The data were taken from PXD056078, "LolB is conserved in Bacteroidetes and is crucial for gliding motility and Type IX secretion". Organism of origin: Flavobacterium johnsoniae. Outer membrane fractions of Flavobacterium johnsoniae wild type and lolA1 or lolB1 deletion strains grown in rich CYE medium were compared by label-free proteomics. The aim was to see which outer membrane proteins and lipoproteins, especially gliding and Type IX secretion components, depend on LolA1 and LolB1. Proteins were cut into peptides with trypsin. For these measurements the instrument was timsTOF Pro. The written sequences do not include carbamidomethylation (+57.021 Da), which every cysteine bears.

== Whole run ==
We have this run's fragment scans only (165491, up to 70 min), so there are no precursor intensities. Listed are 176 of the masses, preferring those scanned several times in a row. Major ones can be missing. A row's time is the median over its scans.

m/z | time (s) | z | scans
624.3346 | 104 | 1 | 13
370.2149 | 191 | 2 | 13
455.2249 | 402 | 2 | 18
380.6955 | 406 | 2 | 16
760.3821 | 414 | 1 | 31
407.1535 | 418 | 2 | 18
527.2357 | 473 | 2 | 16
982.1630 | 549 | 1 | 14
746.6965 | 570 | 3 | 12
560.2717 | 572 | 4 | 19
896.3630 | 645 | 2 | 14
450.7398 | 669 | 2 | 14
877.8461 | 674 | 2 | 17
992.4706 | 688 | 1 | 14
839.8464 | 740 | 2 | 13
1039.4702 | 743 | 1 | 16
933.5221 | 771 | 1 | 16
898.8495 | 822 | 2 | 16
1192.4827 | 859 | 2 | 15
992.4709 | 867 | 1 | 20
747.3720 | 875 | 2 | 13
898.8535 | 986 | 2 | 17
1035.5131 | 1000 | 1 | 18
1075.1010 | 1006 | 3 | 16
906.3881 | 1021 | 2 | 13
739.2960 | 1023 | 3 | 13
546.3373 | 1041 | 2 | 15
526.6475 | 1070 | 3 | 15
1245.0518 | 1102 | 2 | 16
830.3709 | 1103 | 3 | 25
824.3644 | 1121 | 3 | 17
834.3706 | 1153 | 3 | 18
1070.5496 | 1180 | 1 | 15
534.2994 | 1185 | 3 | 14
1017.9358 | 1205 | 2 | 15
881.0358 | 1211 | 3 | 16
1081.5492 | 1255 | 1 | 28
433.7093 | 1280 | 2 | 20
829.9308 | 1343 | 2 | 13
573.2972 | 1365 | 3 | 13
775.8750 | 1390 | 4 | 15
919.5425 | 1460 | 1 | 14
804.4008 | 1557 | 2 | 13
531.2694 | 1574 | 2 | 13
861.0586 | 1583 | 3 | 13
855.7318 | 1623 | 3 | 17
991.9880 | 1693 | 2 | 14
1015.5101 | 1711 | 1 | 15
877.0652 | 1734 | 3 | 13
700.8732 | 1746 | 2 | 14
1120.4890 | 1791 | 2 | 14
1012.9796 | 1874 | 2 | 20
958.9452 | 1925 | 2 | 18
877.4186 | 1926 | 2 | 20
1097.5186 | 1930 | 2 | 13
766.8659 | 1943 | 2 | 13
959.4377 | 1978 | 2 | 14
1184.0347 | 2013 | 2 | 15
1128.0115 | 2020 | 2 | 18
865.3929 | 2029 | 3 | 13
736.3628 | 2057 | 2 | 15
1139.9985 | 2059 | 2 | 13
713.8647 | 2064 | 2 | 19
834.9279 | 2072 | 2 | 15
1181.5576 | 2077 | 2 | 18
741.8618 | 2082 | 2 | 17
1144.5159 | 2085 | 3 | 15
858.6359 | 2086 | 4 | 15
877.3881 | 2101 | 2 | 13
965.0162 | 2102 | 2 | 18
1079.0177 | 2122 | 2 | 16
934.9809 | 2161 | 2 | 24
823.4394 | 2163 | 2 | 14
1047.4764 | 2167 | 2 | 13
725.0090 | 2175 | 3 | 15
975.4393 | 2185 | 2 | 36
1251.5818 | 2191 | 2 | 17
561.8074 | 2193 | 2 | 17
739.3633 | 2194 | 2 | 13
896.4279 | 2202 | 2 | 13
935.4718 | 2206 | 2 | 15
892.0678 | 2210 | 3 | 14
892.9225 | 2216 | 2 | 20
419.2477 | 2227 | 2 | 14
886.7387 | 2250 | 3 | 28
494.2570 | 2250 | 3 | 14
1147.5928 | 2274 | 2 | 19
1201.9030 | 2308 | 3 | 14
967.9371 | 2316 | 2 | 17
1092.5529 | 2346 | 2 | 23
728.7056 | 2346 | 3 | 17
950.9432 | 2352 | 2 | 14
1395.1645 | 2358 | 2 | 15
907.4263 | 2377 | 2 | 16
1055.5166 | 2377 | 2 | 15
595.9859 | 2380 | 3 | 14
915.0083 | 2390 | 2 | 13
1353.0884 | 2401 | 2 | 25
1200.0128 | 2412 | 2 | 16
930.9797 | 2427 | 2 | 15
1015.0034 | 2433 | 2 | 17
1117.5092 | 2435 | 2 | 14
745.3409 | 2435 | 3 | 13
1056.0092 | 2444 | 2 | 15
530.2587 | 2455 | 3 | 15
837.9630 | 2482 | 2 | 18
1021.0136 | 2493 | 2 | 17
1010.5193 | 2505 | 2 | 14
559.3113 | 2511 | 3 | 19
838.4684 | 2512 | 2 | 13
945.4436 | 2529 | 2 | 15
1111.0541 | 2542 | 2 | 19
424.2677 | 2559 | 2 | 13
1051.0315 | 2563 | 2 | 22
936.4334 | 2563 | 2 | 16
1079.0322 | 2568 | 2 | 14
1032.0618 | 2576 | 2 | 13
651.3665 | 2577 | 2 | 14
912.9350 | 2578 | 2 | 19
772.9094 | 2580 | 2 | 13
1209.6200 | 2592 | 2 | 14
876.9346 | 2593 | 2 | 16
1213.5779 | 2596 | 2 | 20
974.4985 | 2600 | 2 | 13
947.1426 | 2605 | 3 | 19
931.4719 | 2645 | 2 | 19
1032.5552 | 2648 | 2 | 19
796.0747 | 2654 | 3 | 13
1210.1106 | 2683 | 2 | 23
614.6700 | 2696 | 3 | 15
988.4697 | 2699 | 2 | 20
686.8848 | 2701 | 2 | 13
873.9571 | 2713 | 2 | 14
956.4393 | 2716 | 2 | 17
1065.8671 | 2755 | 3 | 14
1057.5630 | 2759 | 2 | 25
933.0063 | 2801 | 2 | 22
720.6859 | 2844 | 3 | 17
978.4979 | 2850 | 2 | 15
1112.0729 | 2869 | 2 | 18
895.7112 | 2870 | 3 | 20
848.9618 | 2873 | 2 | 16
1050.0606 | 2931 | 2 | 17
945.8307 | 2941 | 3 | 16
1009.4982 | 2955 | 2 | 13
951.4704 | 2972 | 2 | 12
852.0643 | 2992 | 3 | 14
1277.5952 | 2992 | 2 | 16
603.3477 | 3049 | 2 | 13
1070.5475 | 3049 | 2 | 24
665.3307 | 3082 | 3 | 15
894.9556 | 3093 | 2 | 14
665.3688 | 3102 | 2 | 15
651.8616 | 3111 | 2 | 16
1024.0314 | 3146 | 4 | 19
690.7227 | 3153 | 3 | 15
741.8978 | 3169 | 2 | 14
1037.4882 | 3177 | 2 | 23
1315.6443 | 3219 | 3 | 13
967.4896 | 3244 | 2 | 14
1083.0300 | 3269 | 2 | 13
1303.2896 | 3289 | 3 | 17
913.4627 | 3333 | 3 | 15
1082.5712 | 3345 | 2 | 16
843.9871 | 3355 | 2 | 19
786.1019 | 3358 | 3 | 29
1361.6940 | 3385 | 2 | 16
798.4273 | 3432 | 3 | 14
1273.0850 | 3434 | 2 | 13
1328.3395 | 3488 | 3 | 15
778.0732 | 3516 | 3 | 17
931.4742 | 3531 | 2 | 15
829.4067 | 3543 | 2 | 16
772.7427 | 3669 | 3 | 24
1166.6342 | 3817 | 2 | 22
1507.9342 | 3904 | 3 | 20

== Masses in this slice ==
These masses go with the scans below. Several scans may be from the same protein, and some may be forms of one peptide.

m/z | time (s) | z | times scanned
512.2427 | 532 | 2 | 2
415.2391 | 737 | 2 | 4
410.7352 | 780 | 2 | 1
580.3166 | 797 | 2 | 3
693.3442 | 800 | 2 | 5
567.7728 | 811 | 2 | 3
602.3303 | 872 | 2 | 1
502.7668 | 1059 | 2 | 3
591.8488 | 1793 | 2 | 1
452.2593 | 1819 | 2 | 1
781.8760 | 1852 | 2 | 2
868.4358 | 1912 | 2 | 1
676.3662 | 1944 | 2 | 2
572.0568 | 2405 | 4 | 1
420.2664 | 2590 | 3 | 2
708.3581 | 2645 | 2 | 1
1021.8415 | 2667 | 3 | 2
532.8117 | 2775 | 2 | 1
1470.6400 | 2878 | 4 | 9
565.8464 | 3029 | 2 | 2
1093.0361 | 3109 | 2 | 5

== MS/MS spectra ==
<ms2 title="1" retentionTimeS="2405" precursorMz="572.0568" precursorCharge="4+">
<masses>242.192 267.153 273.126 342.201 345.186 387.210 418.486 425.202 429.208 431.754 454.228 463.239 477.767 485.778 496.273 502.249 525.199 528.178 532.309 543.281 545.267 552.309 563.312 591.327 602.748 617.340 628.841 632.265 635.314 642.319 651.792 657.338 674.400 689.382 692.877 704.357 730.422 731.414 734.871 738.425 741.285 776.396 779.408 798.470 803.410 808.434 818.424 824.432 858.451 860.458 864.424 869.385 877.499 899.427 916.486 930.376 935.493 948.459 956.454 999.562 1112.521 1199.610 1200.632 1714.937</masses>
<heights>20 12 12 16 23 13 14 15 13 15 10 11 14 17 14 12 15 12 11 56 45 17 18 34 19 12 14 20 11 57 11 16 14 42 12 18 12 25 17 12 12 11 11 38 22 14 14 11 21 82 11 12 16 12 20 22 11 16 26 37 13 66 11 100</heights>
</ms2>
Peaks accounted for: b2 = 242.192, y9^2 = 485.778, y10^2 = 543.281, y5 = 545.267, y6 = 642.319, b6 = 674.400, b7 = 731.414, b8 = 860.458, y17-H2O^2 = 935.493, y11 = 1199.610
Best hit: KIVGFEGEILNDISKPDGTPR
Chance of being right: 0.90
From: GDP-L-fucose synthase (fcl, A5FN44)

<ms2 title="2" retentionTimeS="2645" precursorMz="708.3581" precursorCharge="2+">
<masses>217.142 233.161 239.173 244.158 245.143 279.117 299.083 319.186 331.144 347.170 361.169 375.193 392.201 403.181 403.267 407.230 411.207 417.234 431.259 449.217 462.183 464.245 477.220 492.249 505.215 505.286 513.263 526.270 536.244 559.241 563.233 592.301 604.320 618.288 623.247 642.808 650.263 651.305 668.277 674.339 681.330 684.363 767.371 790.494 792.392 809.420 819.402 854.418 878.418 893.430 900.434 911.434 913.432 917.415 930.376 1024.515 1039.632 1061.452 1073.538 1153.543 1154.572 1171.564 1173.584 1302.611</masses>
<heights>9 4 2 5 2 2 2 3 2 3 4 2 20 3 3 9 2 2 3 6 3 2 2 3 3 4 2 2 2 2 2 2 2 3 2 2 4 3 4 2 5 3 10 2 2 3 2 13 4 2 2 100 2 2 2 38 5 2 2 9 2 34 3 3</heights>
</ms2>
Peaks accounted for: MF internal = 279.117, y6-H2O^2 = 375.193, b3 = 392.201, y3 = 407.230, b4 = 505.286, y11-H2O^2 = 642.808, y6 = 767.371, y7 = 854.418, y8-H2O = 893.430, y8 = 911.434, y9 = 1024.515, y10-NH3 = 1154.572, y10 = 1171.564, y11 = 1302.611
Best hit: LMFLGSSCIYPK
Chance of being right: 0.99
From: GDP-L-fucose synthase (fcl, A5FN44)

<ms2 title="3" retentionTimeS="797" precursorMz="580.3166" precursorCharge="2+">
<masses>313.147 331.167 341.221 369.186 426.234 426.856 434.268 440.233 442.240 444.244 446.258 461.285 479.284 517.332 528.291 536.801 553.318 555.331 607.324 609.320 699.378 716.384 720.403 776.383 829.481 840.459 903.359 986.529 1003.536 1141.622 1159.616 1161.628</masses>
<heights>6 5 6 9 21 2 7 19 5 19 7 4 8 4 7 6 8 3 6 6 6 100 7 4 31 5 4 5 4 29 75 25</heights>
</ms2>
Peaks accounted for: b3-H2O = 313.147, b3 = 331.167, b4-H2O = 426.234, y4 = 440.233, b4 = 444.244, y8^2 = 479.284, y9-NH3^2 = 528.291, y9^2 = 536.801, y5 = 553.318, y6 = 716.384, b6 = 720.403, y7 = 829.481, precursor = 1159.616
Best hit: SDKIYIAGHR
Chance of being right: 0.99
From: GDP-L-fucose synthase (fcl, A5FN44)

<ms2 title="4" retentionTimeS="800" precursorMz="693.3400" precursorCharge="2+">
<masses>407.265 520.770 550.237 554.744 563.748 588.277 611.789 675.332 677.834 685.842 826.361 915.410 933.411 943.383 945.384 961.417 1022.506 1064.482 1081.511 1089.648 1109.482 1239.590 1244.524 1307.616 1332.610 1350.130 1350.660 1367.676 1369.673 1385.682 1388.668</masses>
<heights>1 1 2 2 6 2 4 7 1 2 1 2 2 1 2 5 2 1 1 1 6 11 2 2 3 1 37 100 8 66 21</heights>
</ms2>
Peaks accounted for: -
Best hit: none found

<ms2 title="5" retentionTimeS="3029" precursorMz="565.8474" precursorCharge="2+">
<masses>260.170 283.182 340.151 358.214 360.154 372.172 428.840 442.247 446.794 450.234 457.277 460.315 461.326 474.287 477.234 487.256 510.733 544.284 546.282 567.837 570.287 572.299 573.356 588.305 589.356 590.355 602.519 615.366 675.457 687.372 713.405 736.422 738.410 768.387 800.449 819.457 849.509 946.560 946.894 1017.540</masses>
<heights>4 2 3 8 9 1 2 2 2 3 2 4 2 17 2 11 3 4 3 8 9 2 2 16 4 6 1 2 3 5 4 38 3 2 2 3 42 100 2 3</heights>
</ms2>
Peaks accounted for: PLF internal = 358.214, y4 = 460.315, FETV internal = 477.234, PLFE internal = 487.256, PLFET internal = 588.305, y5 = 589.356, PLFETV internal = 687.372, y6 = 736.422, y7 = 849.509, y8 = 946.560
Best hit: AIPLFETVLK
Chance of being right: 0.99
From: Tetratricopeptide repeat protein (Fjoh_1276, A5FKG7)

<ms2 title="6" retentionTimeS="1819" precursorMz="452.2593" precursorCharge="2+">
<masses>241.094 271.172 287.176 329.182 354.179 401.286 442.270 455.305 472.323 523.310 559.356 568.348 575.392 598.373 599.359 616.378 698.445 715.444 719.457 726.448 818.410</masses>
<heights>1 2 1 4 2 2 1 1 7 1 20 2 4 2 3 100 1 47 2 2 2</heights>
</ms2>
Peaks accounted for: GSAI internal = 329.182, y3 = 401.286, y4 = 472.323, y5 = 559.356, y6 = 616.378, y7 = 715.444
Best hit: GMVGSAILR
Chance of being right: 0.99
From: GDP-L-fucose synthase (fcl, A5FN44)

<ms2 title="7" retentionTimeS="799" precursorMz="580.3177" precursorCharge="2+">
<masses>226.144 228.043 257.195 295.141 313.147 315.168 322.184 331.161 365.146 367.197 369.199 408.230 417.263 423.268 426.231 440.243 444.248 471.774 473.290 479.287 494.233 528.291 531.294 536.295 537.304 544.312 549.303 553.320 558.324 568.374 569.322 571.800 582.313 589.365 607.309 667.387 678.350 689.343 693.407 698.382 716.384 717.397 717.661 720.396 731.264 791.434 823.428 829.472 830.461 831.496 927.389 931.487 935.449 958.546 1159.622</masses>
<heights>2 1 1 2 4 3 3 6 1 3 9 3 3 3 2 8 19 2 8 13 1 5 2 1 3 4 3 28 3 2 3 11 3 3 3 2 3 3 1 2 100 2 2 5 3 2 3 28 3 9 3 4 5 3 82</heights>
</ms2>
The same precursor as scan 3 and at about the same time. Shared peaks include that scan's b3, b4, b6, y4, y5, y6, y7 and y8^2.
Peaks accounted for: b3-H2O = 313.147, b3 = 331.161, y3 = 369.199, b4-H2O = 426.231, y4 = 440.243, b4 = 444.248, y8^2 = 479.287, y9-NH3^2 = 528.291, y5-NH3 = 536.295, y5 = 553.320, precursor-NH3^2 = 571.800, b5 = 607.309, y6 = 716.384, b6 = 720.396, b7 = 791.434, y7 = 829.472, precursor = 1159.622
Best hit: SDKIYIAGHR
Chance of being right: 0.99
From: GDP-L-fucose synthase (fcl, A5FN44)

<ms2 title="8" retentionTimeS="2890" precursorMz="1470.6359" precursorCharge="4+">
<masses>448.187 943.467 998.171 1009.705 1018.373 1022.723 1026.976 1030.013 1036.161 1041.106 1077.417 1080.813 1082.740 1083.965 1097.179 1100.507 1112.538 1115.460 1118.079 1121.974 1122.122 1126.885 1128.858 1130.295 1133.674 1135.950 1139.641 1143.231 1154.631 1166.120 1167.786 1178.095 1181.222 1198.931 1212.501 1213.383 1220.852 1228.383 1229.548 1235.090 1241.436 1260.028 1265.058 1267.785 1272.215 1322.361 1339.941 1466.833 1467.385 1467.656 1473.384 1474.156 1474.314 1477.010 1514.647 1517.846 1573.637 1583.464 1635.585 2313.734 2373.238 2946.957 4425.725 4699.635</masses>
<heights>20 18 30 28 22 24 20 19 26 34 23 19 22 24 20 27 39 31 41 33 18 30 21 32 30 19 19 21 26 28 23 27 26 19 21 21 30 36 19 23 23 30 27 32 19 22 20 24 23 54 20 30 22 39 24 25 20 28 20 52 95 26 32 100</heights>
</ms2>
Peaks accounted for: -
Best hit: none found

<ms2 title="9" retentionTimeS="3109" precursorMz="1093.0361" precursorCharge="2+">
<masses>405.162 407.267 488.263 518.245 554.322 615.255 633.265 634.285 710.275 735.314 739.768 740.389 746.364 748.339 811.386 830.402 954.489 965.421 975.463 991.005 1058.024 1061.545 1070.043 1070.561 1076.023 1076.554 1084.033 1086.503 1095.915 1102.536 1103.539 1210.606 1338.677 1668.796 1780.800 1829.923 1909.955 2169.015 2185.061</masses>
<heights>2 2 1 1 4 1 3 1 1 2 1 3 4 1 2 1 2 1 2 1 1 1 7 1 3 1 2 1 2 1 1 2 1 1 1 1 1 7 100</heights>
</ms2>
Peaks accounted for: b4 = 405.162, y3 = 407.267, b5 = 518.245, b6-H2O = 615.255, b6 = 633.265, y6 = 740.389, b7 = 746.364, y8 = 954.489, b9 = 975.463, precursor-H2O^2 = 1084.033, b10-NH3 = 1086.503, b10 = 1103.539, y10 = 1210.606, y11 = 1338.677, y16 = 1909.955, precursor = 2185.061
Best hit: TSSELDLTQQQDVADFFLK
Chance of being right: 0.99
From: GDP-L-fucose synthase (fcl, A5FN44)

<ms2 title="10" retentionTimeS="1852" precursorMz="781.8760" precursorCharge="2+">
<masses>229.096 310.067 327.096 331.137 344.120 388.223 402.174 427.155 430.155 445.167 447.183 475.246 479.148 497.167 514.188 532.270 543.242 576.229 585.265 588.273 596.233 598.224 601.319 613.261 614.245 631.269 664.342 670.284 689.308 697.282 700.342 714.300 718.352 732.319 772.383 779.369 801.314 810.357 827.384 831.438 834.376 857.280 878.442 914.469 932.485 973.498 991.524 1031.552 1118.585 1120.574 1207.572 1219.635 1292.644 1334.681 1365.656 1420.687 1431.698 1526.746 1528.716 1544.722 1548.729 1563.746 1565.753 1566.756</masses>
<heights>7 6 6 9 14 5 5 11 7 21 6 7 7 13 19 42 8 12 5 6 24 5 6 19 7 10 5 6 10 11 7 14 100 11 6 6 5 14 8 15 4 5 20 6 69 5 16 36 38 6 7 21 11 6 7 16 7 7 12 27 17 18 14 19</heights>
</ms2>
Peaks accounted for: b2 = 229.096, b3-NH3 = 327.096, b3 = 344.120, y4 = 388.223, b4-H2O = 427.155, b4 = 445.167, y5 = 475.246, b5-H2O = 514.188, y6 = 532.270, y12-H2O^2 = 601.319, b6-H2O = 613.261, b6-NH3 = 614.245, b6 = 631.269, y7-H2O = 700.342, b7-H2O = 714.300, y7 = 718.352, b7 = 732.319, b8-H2O = 827.384, y8 = 831.438, y9-H2O = 914.469, y9 = 932.485, y10 = 1031.552, y11 = 1118.585, y12 = 1219.635
Best hit: NNDTSVTIWGSGSPK
Chance of being right: 0.99
From: GDP-L-fucose synthase (fcl, A5FN44)

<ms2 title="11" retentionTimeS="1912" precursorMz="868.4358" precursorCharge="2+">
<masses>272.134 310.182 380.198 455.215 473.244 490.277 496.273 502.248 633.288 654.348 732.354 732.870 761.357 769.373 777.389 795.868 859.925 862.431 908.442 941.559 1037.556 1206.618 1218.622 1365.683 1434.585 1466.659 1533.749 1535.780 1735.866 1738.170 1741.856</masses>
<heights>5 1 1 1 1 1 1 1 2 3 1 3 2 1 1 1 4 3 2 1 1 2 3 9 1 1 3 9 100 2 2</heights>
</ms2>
Peaks accounted for: y2 = 310.182, y4 = 496.273, y6 = 654.348, y13^2 = 732.870, b7 = 761.357, precursor-NH3^2 = 859.925, y8 = 862.431, y11 = 1218.622, y12 = 1365.683, y14 = 1535.780, precursor = 1735.866
Best hit: AEAVFNEIHAGTSVYK
Chance of being right: 0.99
From: Tetratricopeptide repeat protein (Fjoh_1276, A5FKG7)

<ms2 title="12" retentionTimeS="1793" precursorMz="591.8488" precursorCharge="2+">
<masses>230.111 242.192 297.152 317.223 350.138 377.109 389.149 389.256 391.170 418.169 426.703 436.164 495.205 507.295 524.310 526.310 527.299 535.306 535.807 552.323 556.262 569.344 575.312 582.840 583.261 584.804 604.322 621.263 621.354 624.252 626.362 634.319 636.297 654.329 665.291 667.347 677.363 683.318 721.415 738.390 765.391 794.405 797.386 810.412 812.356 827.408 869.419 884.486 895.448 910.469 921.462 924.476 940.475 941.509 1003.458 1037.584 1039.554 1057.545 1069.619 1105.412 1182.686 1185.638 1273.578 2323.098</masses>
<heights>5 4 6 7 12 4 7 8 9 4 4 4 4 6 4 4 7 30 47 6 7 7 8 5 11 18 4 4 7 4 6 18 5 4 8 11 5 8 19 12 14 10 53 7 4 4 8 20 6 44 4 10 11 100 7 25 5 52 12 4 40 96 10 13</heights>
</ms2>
Peaks accounted for: y9^2 = 535.306, precursor-H2O^2 = 582.840, b6 = 677.363, y7 = 884.486, y8-NH3 = 924.476, y8 = 941.509, precursor = 1182.686
Best hit: IKGYTNFVLK
Chance of being right: 0.99
From: GDP-L-fucose synthase (fcl, A5FN44)

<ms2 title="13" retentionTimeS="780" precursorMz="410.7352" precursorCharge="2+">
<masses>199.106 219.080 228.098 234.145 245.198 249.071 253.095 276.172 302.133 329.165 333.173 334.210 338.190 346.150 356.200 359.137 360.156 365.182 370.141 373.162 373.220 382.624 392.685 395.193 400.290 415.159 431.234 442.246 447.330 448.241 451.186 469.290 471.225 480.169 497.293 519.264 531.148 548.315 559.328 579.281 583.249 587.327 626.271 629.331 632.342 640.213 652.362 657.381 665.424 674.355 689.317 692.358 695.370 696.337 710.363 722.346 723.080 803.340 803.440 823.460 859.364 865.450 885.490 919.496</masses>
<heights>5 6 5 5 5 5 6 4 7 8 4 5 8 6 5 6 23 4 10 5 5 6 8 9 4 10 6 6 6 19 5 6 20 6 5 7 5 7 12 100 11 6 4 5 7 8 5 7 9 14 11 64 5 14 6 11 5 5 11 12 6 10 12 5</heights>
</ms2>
Peaks accounted for: y2 = 234.145, DVS internal = 302.133, b6-NH3^2 = 329.165, b3-NH3 = 356.200, LMD internal = 360.156, y4 = 448.241, b4-NH3 = 471.225, a5 = 559.328, y5 = 579.281, b5 = 587.327, b6 = 674.355
Best hit: KLMDVSK
Chance of being right: 0.85
Other contenders: something unlisted [0.15]
From: GDP-L-fucose synthase (fcl, A5FN44)

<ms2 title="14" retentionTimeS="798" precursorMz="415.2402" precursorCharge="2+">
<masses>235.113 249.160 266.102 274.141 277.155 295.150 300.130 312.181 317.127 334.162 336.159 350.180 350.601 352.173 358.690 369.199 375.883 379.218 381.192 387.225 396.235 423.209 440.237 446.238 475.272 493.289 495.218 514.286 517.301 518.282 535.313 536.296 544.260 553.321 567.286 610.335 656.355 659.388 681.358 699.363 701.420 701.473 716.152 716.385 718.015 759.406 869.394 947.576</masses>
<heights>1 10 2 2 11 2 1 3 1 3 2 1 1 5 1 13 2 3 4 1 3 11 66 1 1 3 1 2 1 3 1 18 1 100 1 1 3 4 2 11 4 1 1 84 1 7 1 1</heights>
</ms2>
Relative to scan 3, this peptide measures about 330.15 Da lighter. Recurring here: that scan's y4, y5 and y6.
Peaks accounted for: a2 = 249.160, b2 = 277.155, y2-NH3 = 295.150, y2 = 312.181, y6-NH3^2 = 350.180, y3-NH3 = 352.173, y3 = 369.199, y4-NH3 = 423.209, y4 = 440.237, y5-NH3 = 536.296, y5 = 553.321, y6-NH3 = 699.363, y6 = 716.385
Best hit: IYIAGHR
Chance of being right: 0.99
From: GDP-L-fucose synthase (fcl, A5FN44)

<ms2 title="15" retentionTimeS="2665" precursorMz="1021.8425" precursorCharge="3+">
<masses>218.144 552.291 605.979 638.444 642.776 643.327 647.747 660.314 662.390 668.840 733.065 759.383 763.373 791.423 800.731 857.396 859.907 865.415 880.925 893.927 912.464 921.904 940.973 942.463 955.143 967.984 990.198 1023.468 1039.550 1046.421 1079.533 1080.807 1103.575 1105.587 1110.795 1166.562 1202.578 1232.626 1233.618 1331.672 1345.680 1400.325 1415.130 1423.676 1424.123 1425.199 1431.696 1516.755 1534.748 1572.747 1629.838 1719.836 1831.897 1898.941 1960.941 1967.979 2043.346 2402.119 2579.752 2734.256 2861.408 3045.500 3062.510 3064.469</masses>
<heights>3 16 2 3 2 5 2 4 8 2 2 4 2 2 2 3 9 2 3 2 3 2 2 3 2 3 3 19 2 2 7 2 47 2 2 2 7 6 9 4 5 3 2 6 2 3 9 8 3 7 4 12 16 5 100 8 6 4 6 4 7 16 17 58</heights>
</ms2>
Peaks accounted for: y10^2 = 552.291, y6 = 662.390, y7 = 791.423, b15^2 = 859.907, y10 = 1103.575, y11 = 1232.626, y12 = 1345.680, b25^2 = 1423.676, b12 = 1431.696, b14-NH3 = 1572.747, b16 = 1831.897, b17 = 1960.941, b21 = 2402.119, y25 = 2861.408
Best hit: MAPQPLKEEYMLTGELEPTNEPYAIAK
Chance of being right: 0.90
From: GDP-L-fucose synthase (fcl, A5FN44)

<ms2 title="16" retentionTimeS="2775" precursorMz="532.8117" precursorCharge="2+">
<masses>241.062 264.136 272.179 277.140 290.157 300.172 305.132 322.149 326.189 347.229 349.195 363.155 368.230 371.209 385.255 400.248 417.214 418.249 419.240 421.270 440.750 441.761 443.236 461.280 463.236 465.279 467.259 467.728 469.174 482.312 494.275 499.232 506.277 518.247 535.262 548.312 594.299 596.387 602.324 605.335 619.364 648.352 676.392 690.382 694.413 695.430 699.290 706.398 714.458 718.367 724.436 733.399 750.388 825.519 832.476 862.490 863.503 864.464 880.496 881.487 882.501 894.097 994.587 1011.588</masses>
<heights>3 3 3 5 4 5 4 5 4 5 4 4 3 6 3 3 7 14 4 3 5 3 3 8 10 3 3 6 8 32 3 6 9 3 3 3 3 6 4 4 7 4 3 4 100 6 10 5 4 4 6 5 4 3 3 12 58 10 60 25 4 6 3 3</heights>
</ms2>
Peaks accounted for: y3 = 347.229, b3 = 371.209, y7^2 = 440.750, LWY internal = 463.236, y6 = 694.413, y7-H2O = 862.490, y7 = 880.496
Best hit: ALWYLALSK
Chance of being right: 0.75
Other contenders: something unlisted [0.25]
From: Tetratricopeptide repeat protein (Fjoh_1276, A5FKG7), if the peptide is right

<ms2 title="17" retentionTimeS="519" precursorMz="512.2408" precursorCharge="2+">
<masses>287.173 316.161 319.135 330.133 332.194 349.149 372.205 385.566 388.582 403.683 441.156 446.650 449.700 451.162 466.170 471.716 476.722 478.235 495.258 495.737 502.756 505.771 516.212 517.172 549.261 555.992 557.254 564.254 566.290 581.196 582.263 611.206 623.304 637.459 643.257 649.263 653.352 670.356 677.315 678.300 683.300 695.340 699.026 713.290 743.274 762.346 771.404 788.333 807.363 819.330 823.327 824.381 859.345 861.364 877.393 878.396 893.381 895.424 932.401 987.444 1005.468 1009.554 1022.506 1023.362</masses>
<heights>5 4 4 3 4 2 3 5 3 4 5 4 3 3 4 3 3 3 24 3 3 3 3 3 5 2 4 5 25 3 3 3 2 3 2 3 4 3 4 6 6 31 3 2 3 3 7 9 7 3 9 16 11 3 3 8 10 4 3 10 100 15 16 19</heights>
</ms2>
Peaks accounted for: AEE internal = 330.133, y3 = 332.194, AYN internal = 349.149, y4-NH3 = 478.235, y4 = 495.258, y5 = 566.290, y6 = 695.340, y7-NH3 = 807.363, y7 = 824.381, y8-NH3 = 878.396, y8 = 895.424
Best hit: QAEEAYNAK
Chance of being right: 0.99
From: Tetratricopeptide repeat protein (Fjoh_1276, A5FKG7)

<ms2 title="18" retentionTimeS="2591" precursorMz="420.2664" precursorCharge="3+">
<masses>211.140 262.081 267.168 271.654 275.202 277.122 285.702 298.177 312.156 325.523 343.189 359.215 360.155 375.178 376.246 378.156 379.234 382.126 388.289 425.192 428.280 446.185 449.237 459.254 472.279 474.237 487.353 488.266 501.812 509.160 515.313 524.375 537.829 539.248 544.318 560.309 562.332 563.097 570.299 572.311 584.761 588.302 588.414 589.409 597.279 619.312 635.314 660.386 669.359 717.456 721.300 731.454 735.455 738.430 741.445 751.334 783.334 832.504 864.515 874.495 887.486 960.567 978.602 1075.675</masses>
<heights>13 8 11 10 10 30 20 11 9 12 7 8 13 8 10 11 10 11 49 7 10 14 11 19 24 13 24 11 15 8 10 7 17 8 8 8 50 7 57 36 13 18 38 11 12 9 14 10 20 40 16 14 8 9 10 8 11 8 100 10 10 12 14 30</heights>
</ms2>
Relative to scan 5, the neutral mass is about 128.10 Da heavier. Shifted by that mass: scan 5's y4 to 588.414 (y5 here), y5 to 717.456 (y6 here), y6 to 864.515 (y7 here).
Peaks accounted for: y5-H2O^2 = 285.702, y3 = 388.289, y4 = 487.353, y9^2 = 537.829, PLFET internal = 588.302, y5 = 588.414, y6 = 717.456, y7 = 864.515, y8-NH3 = 960.567
Best hit: AIPLFETVLKK
Chance of being right: 0.99
From: Tetratricopeptide repeat protein (Fjoh_1276, A5FKG7)

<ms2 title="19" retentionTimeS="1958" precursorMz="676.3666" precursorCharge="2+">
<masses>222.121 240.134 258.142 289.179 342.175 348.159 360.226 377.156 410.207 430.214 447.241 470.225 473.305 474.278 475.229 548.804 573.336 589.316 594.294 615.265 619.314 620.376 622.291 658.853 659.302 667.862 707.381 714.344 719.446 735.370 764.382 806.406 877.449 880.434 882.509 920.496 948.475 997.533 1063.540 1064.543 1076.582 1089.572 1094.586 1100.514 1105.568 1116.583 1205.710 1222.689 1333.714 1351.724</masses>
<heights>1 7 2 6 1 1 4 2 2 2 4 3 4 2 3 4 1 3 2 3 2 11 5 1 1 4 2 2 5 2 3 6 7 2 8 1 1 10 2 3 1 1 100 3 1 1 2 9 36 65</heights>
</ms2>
Peaks accounted for: b2-H2O = 240.134, b2 = 258.142, y4 = 360.226, YVF internal = 410.207, b4 = 470.225, y5 = 473.305, y6 = 620.376, PDYVF internal = 622.291, precursor-NH3^2 = 667.862, b6-H2O = 714.344, y7 = 719.446, PDYVFL internal = 735.370, y8 = 882.509, y9 = 997.533, b9 = 1063.540, y10-H2O = 1076.582, y10 = 1094.586, b10-H2O = 1116.583, y11 = 1222.689, precursor = 1351.724
Best hit: EKPDYVFLAAAK
Chance of being right: 0.99
From: GDP-L-fucose synthase (fcl, A5FN44)

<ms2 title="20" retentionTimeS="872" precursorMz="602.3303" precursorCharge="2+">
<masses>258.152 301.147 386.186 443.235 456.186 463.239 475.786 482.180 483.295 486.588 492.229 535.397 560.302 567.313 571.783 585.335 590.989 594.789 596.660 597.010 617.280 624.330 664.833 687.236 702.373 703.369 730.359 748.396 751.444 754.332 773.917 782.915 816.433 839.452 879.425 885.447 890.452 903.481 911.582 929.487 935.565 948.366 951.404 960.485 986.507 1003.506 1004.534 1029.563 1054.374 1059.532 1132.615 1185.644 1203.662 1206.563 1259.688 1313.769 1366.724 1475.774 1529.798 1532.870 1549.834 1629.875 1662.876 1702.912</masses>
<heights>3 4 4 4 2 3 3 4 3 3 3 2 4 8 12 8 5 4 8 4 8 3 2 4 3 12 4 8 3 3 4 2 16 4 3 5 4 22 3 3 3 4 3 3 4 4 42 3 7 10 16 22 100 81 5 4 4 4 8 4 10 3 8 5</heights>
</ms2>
Peaks accounted for: y8-H2O^2 = 443.235, b5-H2O = 483.295, y6 = 703.369, y7 = 816.433, y8 = 903.481, b9 = 929.487, y9-H2O = 986.507, y9 = 1004.534, y10 = 1132.615, precursor = 1203.662
Best hit: AKTSLEEGIQK
Chance of being right: 0.99
From: GDP-L-fucose synthase (fcl, A5FN44)

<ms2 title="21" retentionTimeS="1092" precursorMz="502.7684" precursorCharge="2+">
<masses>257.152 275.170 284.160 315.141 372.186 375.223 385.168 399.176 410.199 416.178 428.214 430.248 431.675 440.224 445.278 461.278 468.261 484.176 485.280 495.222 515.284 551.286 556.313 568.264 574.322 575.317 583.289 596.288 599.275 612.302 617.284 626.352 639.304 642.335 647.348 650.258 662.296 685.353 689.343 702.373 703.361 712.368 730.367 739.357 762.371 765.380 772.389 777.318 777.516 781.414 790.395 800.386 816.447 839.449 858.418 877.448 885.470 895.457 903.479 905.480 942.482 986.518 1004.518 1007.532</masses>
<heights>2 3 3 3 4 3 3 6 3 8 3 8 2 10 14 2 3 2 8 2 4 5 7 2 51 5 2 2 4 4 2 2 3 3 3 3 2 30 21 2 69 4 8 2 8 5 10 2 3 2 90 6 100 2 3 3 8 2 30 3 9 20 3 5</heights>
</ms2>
Compared with scan 20, this peptide measures about 199.12 Da lighter. The peaks in common include that scan's y6, y7 and y8. Shifted by that mass: scan 20's b9 to 730.367 (b7 here).
Peaks accounted for: y2 = 275.170, b3-H2O = 284.160, EGIQ internal = 428.214, y4 = 445.278, y5-H2O = 556.313, y5 = 574.322, b6-H2O = 599.275, b6 = 617.284, y6-H2O = 685.353, y6 = 703.361, b7 = 730.367, y7 = 816.447, b8 = 858.418, y8-H2O = 885.470, y8 = 903.479
Best hit: TSLEEGIQK
Chance of being right: 0.99
From: GDP-L-fucose synthase (fcl, A5FN44)

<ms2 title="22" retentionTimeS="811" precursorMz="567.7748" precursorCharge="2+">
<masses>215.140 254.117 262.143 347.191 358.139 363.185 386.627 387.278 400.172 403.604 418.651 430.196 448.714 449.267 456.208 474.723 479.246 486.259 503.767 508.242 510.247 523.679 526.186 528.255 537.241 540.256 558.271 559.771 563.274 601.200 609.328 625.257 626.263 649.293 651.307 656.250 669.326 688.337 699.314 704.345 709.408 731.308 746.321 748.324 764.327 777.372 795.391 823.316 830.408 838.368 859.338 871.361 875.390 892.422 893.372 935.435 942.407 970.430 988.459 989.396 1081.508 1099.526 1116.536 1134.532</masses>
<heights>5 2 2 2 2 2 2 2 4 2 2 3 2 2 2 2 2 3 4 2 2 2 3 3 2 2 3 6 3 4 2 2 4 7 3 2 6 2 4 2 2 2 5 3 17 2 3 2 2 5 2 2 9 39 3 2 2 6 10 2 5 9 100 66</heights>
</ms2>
Peaks accounted for: a2 = 215.140, y2 = 262.143, b4 = 486.259, y5 = 649.293, b6-H2O = 669.326, y6-H2O = 746.321, y6 = 764.327, y7-NH3 = 875.390, y7 = 892.422, b8-H2O = 970.430
Best hit: EIKDSNWDK
Chance of being right: 0.99
From: GDP-L-fucose synthase (fcl, A5FN44)

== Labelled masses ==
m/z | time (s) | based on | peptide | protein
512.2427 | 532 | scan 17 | QAEEAYNAK | Tetratricopeptide repeat protein (A5FKG7)
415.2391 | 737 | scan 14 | IYIAGHR | fcl
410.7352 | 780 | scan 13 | KLMDVSK | fcl
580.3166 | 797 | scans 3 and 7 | SDKIYIAGHR | fcl
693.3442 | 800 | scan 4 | unlabelled | -
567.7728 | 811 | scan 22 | EIKDSNWDK | fcl
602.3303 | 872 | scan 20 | AKTSLEEGIQK | fcl
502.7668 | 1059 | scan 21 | TSLEEGIQK | fcl
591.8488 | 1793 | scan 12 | IKGYTNFVLK | fcl
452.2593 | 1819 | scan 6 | GMVGSAILR | fcl
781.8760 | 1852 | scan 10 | NNDTSVTIWGSGSPK | fcl
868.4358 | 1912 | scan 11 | AEAVFNEIHAGTSVYK | Tetratricopeptide repeat protein (A5FKG7)
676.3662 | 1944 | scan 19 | EKPDYVFLAAAK | fcl
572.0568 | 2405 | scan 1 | KIVGFEGEILNDISKPDGTPR | fcl
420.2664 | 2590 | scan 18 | AIPLFETVLKK | Tetratricopeptide repeat protein (A5FKG7)
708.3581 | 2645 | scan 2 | LMFLGSSCIYPK | fcl
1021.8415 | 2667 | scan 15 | MAPQPLKEEYMLTGELEPTNEPYAIAK | fcl
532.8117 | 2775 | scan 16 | ALWYLALSK (uncertain) | Tetratricopeptide repeat protein (A5FKG7), if the peptide is right
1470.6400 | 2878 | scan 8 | unlabelled | -
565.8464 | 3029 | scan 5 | AIPLFETVLK | Tetratricopeptide repeat protein (A5FKG7)
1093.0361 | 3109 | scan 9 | TSSELDLTQQQDVADFFLK | fcl

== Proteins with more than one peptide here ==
- Scans 1, 2, 3, 6, 7, 9, 10, 12, 13, 14, 15, 19, 20, 21 and 22: 14 peptides of GDP-L-fucose synthase (fcl, A5FN44). These scans cover residues 4-22, 26-66, 103-141, 195-209, 254-281, 289-299 and 303-311 of its 311 residues.
- Scans 5, 11, 17 and 18: 4 peptides of Tetratricopeptide repeat protein (Fjoh_1276, A5FKG7). These scans cover residues 134-142, 147-157 and 180-195 of its 240 residues. Scan 16 may belong here too.